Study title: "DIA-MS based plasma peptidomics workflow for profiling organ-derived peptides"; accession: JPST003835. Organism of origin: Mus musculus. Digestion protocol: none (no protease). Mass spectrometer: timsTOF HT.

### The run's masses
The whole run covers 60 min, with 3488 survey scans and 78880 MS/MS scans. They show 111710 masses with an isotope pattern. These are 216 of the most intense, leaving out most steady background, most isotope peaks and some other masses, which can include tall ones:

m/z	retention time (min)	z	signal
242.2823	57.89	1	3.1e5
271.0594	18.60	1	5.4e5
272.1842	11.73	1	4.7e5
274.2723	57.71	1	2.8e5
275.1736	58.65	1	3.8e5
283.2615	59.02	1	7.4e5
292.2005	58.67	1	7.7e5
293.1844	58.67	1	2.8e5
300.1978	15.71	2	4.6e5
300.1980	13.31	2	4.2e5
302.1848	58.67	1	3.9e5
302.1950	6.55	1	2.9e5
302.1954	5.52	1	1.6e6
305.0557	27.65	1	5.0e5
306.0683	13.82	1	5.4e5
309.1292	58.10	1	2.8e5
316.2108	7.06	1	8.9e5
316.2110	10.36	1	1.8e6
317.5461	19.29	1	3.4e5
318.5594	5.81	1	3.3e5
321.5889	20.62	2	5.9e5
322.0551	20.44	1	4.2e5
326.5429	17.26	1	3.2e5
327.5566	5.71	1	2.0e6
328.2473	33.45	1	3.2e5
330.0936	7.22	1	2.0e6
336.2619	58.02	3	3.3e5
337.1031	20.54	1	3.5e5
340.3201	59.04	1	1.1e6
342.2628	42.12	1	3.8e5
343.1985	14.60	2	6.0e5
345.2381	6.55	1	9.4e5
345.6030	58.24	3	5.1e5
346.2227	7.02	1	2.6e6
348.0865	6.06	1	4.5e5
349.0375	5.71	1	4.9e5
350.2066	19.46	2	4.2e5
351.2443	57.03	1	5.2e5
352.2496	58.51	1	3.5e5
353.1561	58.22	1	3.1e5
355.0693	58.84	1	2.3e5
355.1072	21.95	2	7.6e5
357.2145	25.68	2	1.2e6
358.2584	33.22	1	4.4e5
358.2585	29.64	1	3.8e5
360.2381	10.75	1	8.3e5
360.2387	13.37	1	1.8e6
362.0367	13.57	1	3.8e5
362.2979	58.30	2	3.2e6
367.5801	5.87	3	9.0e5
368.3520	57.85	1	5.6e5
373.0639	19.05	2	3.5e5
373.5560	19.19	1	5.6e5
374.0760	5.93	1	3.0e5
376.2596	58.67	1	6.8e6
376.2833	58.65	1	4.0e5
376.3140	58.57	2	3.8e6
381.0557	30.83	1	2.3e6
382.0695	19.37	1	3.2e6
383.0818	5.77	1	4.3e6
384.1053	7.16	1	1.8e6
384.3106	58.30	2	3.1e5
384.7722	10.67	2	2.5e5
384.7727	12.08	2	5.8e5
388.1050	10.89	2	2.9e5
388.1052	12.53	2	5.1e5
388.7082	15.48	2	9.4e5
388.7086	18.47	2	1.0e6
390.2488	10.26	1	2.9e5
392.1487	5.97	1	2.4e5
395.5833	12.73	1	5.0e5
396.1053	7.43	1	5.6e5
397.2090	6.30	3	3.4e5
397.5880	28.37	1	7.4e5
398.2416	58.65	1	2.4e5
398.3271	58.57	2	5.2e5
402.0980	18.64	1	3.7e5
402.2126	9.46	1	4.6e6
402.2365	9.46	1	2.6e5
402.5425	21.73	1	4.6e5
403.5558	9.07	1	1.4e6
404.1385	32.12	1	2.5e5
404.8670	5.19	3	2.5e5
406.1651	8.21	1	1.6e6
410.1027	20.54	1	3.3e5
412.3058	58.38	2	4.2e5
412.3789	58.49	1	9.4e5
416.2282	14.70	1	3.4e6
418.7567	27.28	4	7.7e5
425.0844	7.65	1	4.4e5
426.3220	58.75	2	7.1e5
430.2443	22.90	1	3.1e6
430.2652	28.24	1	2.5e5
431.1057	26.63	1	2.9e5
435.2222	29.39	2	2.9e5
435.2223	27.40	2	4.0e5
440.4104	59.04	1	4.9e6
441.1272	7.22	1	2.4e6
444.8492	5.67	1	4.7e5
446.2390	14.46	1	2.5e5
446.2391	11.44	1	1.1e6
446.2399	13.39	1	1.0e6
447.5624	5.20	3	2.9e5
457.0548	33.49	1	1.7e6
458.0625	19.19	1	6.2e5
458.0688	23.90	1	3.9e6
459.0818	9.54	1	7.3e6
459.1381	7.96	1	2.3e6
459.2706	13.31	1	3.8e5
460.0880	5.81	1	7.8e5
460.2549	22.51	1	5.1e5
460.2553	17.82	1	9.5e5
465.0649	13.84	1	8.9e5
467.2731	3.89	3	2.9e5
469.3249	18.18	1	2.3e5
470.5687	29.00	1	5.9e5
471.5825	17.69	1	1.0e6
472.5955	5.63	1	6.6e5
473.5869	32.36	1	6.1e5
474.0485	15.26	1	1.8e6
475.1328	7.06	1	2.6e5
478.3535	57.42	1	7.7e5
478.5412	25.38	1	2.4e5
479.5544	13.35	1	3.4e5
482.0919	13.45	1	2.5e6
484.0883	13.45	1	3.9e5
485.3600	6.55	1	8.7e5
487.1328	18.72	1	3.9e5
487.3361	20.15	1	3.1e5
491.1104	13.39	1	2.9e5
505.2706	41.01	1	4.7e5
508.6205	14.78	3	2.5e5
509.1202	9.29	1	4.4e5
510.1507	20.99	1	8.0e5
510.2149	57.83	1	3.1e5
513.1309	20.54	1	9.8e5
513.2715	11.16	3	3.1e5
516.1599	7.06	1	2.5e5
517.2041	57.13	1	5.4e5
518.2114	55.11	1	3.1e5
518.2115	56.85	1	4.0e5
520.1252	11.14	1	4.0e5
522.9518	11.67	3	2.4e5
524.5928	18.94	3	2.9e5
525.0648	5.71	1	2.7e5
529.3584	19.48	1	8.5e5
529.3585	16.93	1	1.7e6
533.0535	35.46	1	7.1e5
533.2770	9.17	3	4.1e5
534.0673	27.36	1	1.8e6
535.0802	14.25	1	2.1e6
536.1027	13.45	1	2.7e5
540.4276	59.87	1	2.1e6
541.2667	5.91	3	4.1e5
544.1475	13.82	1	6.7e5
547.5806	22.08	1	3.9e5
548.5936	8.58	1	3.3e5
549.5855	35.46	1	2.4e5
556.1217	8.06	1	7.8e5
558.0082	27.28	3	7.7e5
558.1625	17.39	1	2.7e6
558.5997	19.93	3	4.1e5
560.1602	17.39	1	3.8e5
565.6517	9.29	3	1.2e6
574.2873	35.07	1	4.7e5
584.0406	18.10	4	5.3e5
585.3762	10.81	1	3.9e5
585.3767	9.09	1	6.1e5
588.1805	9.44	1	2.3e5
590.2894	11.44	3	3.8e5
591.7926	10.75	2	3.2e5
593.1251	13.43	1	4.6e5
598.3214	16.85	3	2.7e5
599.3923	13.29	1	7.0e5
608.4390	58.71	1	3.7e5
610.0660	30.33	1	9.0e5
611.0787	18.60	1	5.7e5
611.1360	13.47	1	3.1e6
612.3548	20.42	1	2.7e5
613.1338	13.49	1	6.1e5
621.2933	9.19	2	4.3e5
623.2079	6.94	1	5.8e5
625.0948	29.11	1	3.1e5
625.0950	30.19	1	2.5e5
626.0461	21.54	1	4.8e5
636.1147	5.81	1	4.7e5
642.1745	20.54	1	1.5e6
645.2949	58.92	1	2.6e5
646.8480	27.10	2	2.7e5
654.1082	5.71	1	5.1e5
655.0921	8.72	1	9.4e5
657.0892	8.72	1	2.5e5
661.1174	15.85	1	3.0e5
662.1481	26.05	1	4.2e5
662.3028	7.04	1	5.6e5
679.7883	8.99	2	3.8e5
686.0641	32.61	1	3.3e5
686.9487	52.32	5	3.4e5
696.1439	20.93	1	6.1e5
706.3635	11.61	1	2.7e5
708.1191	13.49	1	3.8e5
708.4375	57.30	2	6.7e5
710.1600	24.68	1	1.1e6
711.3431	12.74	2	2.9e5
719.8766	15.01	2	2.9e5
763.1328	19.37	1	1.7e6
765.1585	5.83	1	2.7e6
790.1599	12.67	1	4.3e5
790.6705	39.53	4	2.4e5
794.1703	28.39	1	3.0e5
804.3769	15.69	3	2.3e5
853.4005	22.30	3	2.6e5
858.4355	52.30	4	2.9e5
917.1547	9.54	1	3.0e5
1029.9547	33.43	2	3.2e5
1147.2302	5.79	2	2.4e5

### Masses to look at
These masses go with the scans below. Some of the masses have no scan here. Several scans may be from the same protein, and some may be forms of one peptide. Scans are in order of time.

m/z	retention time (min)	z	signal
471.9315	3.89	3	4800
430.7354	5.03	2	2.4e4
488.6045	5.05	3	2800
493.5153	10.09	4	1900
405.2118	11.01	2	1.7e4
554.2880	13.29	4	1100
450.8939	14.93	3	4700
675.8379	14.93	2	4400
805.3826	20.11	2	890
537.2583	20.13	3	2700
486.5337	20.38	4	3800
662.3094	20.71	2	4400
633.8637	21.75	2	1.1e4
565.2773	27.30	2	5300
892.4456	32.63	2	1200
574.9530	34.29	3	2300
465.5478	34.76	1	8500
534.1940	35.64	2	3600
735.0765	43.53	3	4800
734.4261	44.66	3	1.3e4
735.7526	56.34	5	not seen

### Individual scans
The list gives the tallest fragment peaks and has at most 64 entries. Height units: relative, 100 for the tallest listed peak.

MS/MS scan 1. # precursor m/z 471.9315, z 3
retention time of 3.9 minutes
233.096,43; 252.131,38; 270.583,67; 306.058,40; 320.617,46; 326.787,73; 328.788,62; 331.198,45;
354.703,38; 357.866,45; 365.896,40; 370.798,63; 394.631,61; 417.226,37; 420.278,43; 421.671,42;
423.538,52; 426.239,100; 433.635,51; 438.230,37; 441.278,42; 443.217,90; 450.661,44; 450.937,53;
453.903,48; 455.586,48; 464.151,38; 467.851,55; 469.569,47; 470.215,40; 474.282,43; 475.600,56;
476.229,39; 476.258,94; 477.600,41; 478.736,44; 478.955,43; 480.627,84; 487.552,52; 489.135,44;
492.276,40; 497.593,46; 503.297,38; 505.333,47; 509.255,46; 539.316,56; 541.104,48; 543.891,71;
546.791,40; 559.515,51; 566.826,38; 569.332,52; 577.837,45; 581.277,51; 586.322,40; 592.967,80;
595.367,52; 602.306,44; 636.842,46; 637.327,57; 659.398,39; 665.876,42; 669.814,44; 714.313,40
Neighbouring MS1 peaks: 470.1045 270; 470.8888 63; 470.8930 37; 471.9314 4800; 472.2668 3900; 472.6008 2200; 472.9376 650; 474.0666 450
Likeliest peptide: unidentified

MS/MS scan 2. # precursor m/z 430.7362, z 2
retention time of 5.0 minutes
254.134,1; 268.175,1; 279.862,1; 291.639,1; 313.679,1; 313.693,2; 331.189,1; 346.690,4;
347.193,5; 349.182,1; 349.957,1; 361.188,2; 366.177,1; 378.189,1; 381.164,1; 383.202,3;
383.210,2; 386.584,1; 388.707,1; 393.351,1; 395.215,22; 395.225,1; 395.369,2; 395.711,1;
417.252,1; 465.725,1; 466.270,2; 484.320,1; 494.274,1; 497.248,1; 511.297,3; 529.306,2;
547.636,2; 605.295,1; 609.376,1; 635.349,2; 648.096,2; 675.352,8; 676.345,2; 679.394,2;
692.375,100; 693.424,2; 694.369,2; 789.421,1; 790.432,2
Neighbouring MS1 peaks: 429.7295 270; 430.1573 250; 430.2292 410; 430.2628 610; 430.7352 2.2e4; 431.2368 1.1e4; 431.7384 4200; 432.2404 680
Likeliest peptide: APPTQPLH
Certainty: likely
Protein: MFLJ00311 protein (mFLJ00311, Q6KAN2), if the peptide is right
Annotated peaks: y6++ 346.690; b4-H2O+ 349.182; y7++ 395.215; y4+ 494.274; y6-NH3+ 675.352; y6+ 692.375; y7+ 789.421

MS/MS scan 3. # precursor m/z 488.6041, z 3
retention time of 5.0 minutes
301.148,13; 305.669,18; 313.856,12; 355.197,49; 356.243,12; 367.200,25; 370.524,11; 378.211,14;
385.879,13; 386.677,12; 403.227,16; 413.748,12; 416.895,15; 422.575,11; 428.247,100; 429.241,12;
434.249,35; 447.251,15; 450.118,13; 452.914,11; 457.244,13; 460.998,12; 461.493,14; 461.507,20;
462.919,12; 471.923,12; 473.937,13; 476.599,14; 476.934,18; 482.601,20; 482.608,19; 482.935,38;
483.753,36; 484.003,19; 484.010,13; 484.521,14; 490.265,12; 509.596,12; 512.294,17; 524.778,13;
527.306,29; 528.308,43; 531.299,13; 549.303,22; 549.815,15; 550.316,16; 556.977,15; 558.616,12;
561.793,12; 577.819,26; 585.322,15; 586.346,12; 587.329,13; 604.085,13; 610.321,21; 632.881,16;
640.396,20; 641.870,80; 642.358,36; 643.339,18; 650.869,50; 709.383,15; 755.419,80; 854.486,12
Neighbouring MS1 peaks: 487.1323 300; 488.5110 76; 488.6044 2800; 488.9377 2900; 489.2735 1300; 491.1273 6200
Likeliest peptide: LNRQKDVKDGKY
Certainty: near certain
Protein: Small ribosomal subunit protein uS13 (Rps18, P62270)
Annotated peaks: y5++ 305.669; y6++ 355.197; a3+ 356.243; y3+ 367.200; b6++ 378.211; precursor-H2O+++ 482.601; precursor-NH3+++ 482.935; b4+ 512.294; NRQK internal 527.306; b9++ 549.303; b10++ 577.819; y5+ 610.321; b5+ 640.396; b11++ 641.870; y6+ 709.383; b6+ 755.419; b7+ 854.486

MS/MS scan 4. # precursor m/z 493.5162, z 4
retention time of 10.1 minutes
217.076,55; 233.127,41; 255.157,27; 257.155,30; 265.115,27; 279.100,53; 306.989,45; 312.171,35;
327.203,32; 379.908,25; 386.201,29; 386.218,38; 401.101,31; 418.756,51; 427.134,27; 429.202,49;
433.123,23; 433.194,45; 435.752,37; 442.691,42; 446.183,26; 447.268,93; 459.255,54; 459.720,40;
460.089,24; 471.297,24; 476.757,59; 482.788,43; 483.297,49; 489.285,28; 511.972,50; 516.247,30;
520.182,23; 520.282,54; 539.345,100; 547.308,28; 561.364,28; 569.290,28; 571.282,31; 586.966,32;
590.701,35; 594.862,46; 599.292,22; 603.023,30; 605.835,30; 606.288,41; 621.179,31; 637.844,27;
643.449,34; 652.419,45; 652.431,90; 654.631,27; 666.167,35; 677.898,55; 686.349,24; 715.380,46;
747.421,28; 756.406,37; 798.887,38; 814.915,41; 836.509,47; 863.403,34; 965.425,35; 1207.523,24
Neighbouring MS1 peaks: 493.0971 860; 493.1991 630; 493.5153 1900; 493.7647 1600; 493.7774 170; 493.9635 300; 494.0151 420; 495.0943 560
Likeliest peptide: ITKQEYDEAGPSIVHRK
Certainty: near certain
Protein: Actin, alpha skeletal muscle (Acta1, P68134)
Annotated peaks: KQE internal 386.201; y7++ 418.756; y8++ 447.268; b4+ 471.297; y9++ 482.788; y4+ 539.345; y10++ 547.308; y5+ 652.431; y12++ 686.349; y14++ 814.915; y7+ 836.509

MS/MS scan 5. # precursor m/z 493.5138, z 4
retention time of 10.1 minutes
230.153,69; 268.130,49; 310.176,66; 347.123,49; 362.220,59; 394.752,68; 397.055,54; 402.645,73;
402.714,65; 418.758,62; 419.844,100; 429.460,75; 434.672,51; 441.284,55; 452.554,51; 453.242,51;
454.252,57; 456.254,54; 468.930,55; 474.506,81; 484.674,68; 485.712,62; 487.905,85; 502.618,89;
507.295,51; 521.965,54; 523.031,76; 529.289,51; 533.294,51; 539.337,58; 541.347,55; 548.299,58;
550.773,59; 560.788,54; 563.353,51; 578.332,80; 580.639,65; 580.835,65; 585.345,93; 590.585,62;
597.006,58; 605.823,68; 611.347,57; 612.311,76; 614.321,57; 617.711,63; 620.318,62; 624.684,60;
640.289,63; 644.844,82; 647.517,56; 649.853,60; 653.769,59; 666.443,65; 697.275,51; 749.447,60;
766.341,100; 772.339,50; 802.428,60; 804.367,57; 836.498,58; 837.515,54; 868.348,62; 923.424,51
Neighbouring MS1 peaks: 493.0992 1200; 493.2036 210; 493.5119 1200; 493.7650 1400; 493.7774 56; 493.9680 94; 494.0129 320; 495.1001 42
The same precursor as scan 4 and at about the same time. Recurring here: that scan's y4+, y7+ and y7++.
Likeliest peptide: ITKQEYDEAGPSIVHRK
Certainty: toss-up
Protein: Actin, alpha skeletal muscle (Acta1, P68134), if the peptide is right
Annotated peaks: y7++ 418.758; y4+ 539.337; y7+ 836.498

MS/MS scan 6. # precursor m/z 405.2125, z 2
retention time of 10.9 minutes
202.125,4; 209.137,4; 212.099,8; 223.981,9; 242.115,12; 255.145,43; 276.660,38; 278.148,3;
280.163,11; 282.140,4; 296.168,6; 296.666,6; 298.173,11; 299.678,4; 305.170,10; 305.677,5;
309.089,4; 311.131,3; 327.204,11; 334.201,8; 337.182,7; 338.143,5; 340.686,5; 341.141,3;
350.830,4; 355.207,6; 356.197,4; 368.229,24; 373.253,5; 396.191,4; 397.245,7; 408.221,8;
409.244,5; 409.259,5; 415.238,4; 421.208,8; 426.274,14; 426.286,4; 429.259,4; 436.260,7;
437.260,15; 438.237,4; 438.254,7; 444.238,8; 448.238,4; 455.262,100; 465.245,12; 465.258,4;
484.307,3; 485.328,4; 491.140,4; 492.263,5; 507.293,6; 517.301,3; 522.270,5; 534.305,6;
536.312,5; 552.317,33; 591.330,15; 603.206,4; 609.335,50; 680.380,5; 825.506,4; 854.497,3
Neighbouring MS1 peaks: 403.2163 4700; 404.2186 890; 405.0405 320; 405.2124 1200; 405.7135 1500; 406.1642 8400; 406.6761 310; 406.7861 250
Likeliest peptide: EAGPSIVH
Certainty: near certain
Protein: Actin, alpha skeletal muscle (Acta1, P68134) (or a close relative)
Annotated peaks: GPS internal 242.115; y2+ 255.145; y5++ 276.660; y6-H2O++ 296.168; PSI internal 298.173; y6++ 305.170; y7++ 340.686; y3+ 368.229; PSIV internal 397.245; y4+ 455.262; y5-H2O+ 534.305; y5+ 552.317; y6-H2O+ 591.330; y6+ 609.335; y7+ 680.380

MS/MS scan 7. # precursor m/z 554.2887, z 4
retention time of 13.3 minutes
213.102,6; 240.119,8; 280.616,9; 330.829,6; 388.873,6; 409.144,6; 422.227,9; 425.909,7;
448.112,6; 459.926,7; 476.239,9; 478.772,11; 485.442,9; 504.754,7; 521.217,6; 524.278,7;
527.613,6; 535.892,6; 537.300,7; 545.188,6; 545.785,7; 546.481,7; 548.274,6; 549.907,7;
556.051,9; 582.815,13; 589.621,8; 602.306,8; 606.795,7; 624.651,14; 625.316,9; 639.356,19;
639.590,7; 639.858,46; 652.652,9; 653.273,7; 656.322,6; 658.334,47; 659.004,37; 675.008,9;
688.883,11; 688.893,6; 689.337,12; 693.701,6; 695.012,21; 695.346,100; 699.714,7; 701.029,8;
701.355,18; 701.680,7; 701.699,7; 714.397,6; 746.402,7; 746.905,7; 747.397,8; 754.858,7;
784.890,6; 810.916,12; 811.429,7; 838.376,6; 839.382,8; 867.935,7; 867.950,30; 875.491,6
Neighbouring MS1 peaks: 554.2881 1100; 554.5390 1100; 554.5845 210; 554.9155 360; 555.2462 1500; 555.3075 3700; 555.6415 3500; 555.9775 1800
Likeliest peptide: IQTHNEDVLEYKRRNGLE
Certainty: near certain
Protein: NADH dehydrogenase [ubiquinone] 1 subunit C1, mitochondrial (Ndufc1, Q9CQY9)
Annotated peaks: y9+++ 388.873; y9++ 582.815; y15+++ 624.651; y10++ 639.356; y16+++ 658.334; y11++ 688.883; y17+++ 701.029; y12++ 746.402; y12++ iso1 746.905; y13++ 810.916; b7+ 838.376; y14++ 867.935

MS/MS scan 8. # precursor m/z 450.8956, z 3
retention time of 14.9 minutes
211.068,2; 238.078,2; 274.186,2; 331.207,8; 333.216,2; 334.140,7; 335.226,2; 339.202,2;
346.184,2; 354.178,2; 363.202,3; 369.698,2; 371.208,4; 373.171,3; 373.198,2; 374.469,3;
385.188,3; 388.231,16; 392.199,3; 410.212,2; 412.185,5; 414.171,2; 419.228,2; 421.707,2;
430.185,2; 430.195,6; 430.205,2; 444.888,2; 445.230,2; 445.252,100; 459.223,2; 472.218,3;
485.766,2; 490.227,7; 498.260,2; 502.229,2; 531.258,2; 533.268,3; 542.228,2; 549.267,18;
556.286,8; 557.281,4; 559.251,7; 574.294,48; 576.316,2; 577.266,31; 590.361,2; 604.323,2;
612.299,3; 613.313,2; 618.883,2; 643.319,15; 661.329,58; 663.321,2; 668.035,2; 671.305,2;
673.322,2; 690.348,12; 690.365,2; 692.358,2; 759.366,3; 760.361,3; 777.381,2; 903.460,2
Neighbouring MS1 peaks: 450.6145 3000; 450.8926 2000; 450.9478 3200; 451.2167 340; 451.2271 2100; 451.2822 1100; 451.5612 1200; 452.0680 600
Likeliest peptide: DKGEFLSEGGGVR
Certainty: near certain
Protein: Fibrinogen alpha chain (Fga, E9PV24)
Annotated peaks: y2+ 274.186; y3+ 331.207; GEF internal 334.140; y4-NH3+ 371.208; y4+ 388.231; b4-H2O+ 412.185; b4+ 430.195; precursor-H2O+++ 444.888; y5+ 445.252; b10-NH3++ 502.229; a5+ 549.267; y6-H2O+ 556.286; b5-H2O+ 559.251; y6+ 574.294; b5+ 577.266; y7-H2O+ 643.319; y7+ 661.329; b6-NH3+ 673.322; b6+ 690.348; b7-H2O+ 759.366; b7-NH3+ 760.361; b7+ 777.381; y9-H2O+ 903.460

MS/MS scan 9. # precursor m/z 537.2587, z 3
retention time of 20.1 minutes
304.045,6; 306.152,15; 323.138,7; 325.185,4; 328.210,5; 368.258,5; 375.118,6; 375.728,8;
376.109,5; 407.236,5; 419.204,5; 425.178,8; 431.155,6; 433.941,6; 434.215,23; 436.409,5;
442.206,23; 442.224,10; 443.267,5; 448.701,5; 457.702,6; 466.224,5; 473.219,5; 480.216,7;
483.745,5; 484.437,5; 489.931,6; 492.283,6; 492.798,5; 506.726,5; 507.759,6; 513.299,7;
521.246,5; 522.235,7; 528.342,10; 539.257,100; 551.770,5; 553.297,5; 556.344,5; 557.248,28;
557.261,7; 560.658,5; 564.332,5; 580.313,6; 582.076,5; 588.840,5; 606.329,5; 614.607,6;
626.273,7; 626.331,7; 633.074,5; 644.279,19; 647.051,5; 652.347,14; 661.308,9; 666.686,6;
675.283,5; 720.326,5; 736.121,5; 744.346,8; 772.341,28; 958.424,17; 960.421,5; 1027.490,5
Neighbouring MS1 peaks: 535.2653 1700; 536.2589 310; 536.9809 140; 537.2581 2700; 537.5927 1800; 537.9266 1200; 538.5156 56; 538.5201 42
Likeliest peptide: GRPMDSQWIPHAQS
Certainty: near certain
Protein: Signal transducer and activator of transcription 5B (Stat5b, P42232)
Annotated peaks: y4-NH3+ 425.178; PHAQ internal 434.215; y4+ 442.206; b4+ 442.224; y8++ 483.745; y5-H2O+ 521.246; y5-NH3+ 522.235; y5+ 539.257; b5+ 557.248; b6-H2O+ 626.273; b6+ 644.279; y6+ 652.347; b13-NH3++ 744.346; b7+ 772.341; b8+ 958.424

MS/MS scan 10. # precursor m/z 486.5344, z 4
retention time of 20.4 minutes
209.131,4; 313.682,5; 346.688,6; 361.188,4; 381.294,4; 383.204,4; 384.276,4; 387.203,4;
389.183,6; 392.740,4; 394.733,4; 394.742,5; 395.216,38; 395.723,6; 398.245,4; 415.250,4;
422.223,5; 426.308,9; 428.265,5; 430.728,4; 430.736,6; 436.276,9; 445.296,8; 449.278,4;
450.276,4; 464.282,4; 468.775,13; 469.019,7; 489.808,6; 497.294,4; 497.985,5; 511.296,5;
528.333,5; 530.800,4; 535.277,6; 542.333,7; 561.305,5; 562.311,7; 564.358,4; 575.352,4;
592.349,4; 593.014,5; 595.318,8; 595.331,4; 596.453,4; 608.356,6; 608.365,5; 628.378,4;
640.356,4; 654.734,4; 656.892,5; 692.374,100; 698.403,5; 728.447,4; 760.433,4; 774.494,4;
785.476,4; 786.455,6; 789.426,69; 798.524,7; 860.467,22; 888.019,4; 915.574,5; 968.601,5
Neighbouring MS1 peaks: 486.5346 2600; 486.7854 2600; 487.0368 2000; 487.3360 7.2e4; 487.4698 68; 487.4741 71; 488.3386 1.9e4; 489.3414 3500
Likeliest peptide: APSTMKIKIIAPPERKY
Certainty: very likely
Protein: Actin, alpha skeletal muscle (Acta1, P68134) (or a close relative)
Annotated peaks: y5++ 346.688; TMK internal 361.188; PER internal 383.204; y6++ 395.216; y7-NH3++ 422.223; KIIA internal 426.308; y7++ 430.736; b13+++ 450.276; y16++++ 468.775; PERK internal 511.296; b10++ 542.333; y15+++ 592.349; y4+ 595.318; PPERK internal 608.356; y5+ 692.374; y12++ 728.447; y13-NH3++ 785.476; y6+ 789.426; y7+ 860.467; y15++ 888.019

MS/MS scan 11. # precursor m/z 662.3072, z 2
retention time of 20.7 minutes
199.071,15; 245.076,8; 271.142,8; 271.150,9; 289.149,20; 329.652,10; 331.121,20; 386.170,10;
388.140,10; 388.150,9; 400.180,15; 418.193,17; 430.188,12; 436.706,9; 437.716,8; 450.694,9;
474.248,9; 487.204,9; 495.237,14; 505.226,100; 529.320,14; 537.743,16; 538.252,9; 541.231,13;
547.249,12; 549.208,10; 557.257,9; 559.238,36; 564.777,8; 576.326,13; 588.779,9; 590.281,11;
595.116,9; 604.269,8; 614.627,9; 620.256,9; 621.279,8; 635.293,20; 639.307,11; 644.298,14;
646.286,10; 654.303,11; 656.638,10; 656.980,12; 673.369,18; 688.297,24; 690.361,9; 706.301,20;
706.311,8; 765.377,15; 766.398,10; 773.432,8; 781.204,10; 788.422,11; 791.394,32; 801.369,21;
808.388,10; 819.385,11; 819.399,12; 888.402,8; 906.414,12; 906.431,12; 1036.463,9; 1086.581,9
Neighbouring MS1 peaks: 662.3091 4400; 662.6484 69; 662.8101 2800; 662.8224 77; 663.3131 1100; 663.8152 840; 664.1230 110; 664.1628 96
Likeliest peptide: EDKGEFLSEGGGV
Certainty: near certain
Protein: Fibrinogen alpha chain (Fga, E9PV24)
Annotated peaks: b2+ 245.076; y4+ 289.149; SEGG internal 331.121; y5-H2O+ 400.180; y5+ 418.193; b4+ 430.188; y6+ 505.226; b10-H2O++ 537.743; b5-H2O+ 541.231; b5+ 559.238; y12-H2O++ 588.779; b6-H2O+ 688.297; b6+ 706.301; y8+ 765.377; a7+ 791.394; b7-H2O+ 801.369; b7+ 819.385; b8-H2O+ 888.402; b8+ 906.414

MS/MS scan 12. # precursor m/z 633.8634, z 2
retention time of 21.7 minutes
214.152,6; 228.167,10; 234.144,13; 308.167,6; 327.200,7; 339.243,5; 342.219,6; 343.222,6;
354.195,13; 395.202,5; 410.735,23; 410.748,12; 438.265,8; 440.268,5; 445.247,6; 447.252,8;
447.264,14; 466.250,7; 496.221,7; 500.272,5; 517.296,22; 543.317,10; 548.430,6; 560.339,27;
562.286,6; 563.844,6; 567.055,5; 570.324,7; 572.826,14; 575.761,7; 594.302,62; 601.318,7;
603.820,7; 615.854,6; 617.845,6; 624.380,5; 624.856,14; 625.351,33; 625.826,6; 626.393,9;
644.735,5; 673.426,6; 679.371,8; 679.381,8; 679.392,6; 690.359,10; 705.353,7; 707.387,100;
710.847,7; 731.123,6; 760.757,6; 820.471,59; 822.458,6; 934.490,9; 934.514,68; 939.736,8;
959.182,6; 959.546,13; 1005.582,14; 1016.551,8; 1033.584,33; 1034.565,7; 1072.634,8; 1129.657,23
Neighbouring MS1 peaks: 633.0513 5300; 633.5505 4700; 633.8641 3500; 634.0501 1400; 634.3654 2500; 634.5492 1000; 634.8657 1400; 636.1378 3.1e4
Likeliest peptide: GLLYLLQRQY
Certainty: very likely
Also possible: LFVSLIM[+15.9949]NKSV (long shot)
The evidence is split between these peptides.
Annotated peaks, taking the likeliest candidate: y5++ 354.195; y6++ 410.735; b4+ 447.264; y3+ 466.250; b9++ 543.317; b5+ 560.339; y4+ 594.302; precursor-H2O++ 624.856; precursor-NH3++ 625.351; b6+ 673.426; y5-NH3+ 690.359; y5+ 707.387; y6+ 820.471

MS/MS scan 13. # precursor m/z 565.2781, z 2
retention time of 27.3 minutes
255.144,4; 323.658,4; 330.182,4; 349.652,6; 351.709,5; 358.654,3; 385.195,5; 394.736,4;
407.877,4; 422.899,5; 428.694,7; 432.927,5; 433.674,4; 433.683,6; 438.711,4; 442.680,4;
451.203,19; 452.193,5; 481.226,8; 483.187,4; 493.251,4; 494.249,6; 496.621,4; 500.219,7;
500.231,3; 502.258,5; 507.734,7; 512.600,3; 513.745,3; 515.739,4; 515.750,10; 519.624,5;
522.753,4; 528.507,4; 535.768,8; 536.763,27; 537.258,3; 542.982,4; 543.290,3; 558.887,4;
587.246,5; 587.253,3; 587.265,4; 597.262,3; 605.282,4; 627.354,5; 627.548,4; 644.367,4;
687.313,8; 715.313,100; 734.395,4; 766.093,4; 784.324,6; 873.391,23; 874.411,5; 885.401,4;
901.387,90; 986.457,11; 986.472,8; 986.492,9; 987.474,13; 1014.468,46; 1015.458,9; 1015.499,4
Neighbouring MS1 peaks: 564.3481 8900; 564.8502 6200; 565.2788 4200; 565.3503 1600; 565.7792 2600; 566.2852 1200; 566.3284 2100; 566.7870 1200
Likeliest peptide: RPMDSQWIP
Certainty: near certain
Protein: Signal transducer and activator of transcription 5B (Stat5b, P42232)
Annotated peaks: b6-NH3++ 349.652; b3+ 385.195; b7-NH3++ 442.680; b7++ 451.203; b4+ 500.231; b8++ 507.734; y4+ 543.290; b5+ 587.265; b6+ 715.313; b7+ 901.387; b8+ 1014.468

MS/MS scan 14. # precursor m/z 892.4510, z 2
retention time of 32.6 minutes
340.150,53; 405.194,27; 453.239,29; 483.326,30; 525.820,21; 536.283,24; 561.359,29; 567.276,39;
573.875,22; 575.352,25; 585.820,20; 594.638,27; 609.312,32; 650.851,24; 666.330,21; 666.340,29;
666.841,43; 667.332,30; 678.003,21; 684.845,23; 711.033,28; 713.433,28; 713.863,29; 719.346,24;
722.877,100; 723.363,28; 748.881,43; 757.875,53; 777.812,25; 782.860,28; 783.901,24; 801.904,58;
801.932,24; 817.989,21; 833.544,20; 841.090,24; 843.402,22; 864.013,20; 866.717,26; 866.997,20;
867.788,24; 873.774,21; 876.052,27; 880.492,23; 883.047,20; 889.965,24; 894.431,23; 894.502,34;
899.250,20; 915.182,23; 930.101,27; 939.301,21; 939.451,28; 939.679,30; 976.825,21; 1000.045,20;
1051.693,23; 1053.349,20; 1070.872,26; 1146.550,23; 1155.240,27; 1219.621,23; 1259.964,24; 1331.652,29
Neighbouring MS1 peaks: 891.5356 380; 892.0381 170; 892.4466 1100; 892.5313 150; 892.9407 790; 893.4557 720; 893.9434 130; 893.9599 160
Likeliest peptide: LGIKANDTQEFNLSAY
Certainty: very likely
Protein: Dual specificity protein phosphatase 3 (Dusp3, Q9D7X3)
Annotated peaks: y3+ 340.150; y4+ 453.239; b5+ 483.326; y5+ 567.276; b11++ 609.312; b12++ 666.330; b13-H2O++ 713.863; b13++ 722.877; b14-NH3++ 757.875; b15++ 801.904; y7+ 843.402; b12+ 1331.652

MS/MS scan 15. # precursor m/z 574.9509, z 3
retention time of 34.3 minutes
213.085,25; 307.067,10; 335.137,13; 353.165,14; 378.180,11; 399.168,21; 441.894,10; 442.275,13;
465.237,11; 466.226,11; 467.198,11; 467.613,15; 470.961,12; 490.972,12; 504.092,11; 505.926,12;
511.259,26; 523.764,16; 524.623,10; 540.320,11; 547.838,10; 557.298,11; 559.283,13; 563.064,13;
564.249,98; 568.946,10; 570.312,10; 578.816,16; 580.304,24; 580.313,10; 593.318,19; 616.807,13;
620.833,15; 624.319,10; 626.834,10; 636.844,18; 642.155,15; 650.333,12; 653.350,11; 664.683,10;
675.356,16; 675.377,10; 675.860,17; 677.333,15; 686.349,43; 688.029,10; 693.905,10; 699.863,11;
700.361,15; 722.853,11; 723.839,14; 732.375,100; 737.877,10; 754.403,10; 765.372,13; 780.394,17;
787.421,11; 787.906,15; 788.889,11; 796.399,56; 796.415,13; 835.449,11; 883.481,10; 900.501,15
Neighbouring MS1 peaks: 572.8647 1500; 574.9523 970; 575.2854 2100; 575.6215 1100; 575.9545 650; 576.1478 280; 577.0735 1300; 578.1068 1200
Likeliest peptide: MQNPRQYKIPDWF
Certainty: near certain
Protein: Small ribosomal subunit protein uS13 (Rps18, P62270)
Annotated peaks: b6++ 378.180; PDW internal 399.168; y3+ 467.198; b8++ 523.764; y4+ 564.249; precursor-H2O+++ 568.946; b9++ 580.304; y9++ 626.834; y10++ 675.356; y10++ iso1 675.860; y5+ 677.333; b11++ 686.349; y11++ 732.375; y6-H2O+ 787.421; y12-NH3++ 787.906; y12++ 796.399

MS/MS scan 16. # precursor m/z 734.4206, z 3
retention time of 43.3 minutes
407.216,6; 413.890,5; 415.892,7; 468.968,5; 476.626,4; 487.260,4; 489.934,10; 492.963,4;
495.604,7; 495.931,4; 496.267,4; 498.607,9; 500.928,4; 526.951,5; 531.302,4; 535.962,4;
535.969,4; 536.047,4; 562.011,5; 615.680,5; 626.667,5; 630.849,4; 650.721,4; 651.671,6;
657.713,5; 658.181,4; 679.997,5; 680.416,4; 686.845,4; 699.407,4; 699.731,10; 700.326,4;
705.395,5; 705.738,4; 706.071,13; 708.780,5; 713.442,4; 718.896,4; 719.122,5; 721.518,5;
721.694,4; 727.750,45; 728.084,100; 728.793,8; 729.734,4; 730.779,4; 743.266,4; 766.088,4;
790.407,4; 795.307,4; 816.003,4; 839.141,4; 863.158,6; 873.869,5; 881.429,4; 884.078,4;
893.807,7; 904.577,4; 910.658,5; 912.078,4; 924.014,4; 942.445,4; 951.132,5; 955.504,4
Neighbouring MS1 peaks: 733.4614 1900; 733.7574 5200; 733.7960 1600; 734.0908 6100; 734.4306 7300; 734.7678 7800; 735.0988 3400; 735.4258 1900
Likeliest peptide: FRGGLSHSLRKQAWKFLLG
Certainty: toss-up
Protein: TBC1 domain family member 15 (Tbc1d15, Q9CXF4), if the peptide is right
Annotated peaks: b5+ 531.302; y11++ 680.416; b9+ 955.504

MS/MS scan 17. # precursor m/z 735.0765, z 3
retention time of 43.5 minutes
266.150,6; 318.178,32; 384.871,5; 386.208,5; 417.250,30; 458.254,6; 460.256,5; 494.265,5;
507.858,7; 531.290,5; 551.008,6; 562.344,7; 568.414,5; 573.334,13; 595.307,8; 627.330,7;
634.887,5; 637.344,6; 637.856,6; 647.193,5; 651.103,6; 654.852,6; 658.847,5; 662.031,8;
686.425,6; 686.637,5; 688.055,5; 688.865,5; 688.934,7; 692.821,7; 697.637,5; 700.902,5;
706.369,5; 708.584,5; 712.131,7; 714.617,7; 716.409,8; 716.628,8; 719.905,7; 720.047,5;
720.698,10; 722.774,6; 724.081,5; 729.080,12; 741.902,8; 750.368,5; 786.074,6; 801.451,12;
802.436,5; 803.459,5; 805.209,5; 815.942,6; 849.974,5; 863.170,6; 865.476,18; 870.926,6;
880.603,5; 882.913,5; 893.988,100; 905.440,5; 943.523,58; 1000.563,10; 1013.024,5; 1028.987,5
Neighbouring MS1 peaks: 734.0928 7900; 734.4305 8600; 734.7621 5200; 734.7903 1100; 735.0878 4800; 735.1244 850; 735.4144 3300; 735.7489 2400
Likeliest peptide: GFLVGGASLKPEFVDIINAKQ
Certainty: near certain
Protein: Triosephosphate isomerase (Tpi1, P17751)
Annotated peaks: b3+ 318.178; b4+ 417.250; y4+ 460.256; b6+ 531.290; y5+ 573.334; y11++ 637.344; y6+ 686.425; precursor-H2O+++ 729.080; y7+ 801.451; b9+ 802.436; b16++ 815.942; y16++ 865.476; y17++ 893.988; y18++ 943.523

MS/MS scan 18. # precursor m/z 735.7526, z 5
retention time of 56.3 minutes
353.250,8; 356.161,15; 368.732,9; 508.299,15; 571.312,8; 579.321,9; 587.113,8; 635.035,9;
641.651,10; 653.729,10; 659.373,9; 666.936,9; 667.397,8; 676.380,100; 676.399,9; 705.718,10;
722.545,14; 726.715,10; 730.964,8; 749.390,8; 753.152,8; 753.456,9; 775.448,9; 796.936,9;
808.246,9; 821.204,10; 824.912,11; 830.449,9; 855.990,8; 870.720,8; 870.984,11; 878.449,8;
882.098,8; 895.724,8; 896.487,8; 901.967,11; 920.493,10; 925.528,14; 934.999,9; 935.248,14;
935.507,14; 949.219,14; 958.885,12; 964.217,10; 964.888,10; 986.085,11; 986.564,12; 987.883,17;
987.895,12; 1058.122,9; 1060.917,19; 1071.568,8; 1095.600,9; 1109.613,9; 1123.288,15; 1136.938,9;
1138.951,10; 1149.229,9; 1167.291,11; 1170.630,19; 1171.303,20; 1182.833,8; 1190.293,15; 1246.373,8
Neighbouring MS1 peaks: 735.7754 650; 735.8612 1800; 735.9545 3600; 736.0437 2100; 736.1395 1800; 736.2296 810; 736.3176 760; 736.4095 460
Likeliest peptide: none found

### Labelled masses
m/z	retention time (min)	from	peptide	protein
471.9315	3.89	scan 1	unknown	-
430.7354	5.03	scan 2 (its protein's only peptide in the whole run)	APPTQPLH (uncertain)	MFLJ00311 protein (Q6KAN2), if the peptide is right (rests on one peptide)
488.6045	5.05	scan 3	LNRQKDVKDGKY	Rps18
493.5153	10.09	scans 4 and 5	ITKQEYDEAGPSIVHRK	Acta1
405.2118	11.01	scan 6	EAGPSIVH	Acta1 (or a close relative)
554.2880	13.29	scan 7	IQTHNEDVLEYKRRNGLE	Ndufc1
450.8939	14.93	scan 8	DKGEFLSEGGGVR	Fga
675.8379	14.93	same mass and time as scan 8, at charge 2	DKGEFLSEGGGVR	Fga
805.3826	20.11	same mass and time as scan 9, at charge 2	GRPMDSQWIPHAQS	Stat5b
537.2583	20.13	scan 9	GRPMDSQWIPHAQS	Stat5b
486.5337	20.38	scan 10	APSTMKIKIIAPPERKY	Acta1 (or a close relative)
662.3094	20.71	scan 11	EDKGEFLSEGGGV	Fga
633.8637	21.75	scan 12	GLLYLLQRQY	-
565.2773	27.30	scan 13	RPMDSQWIP	Stat5b
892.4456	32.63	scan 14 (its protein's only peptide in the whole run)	LGIKANDTQEFNLSAY	Dusp3 (rests on one peptide)
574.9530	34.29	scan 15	MQNPRQYKIPDWF	Rps18
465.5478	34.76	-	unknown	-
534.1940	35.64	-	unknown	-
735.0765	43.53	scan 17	GFLVGGASLKPEFVDIINAKQ	Tpi1
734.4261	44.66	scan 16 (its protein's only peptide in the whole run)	FRGGLSHSLRKQAWKFLLG (uncertain)	Tbc1d15, if the peptide is right (rests on one peptide)
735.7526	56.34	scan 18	unknown	-

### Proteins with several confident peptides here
- Scans 3 and 15: 2 peptides of Small ribosomal subunit protein uS13 (Rps18, P62270). These scans cover residues 71-95 of its 152 residues.
- Scans 4, 6 and 10: 3 peptides of Actin, alpha skeletal muscle (Acta1, P68134). These scans cover residues 323-339 and 359-375 of its 377 residues. 2 of the peptides could also come from a close relative. Scan 5 may belong here too.
- Scans 8 and 11: 2 peptides of Fibrinogen alpha chain (Fga, E9PV24). These scans cover residues 23-36 of its 789 residues.
- Scans 9 and 13: 2 peptides of Signal transducer and activator of transcription 5B (Stat5b, P42232). These scans cover residues 773-786 of its 786 residues.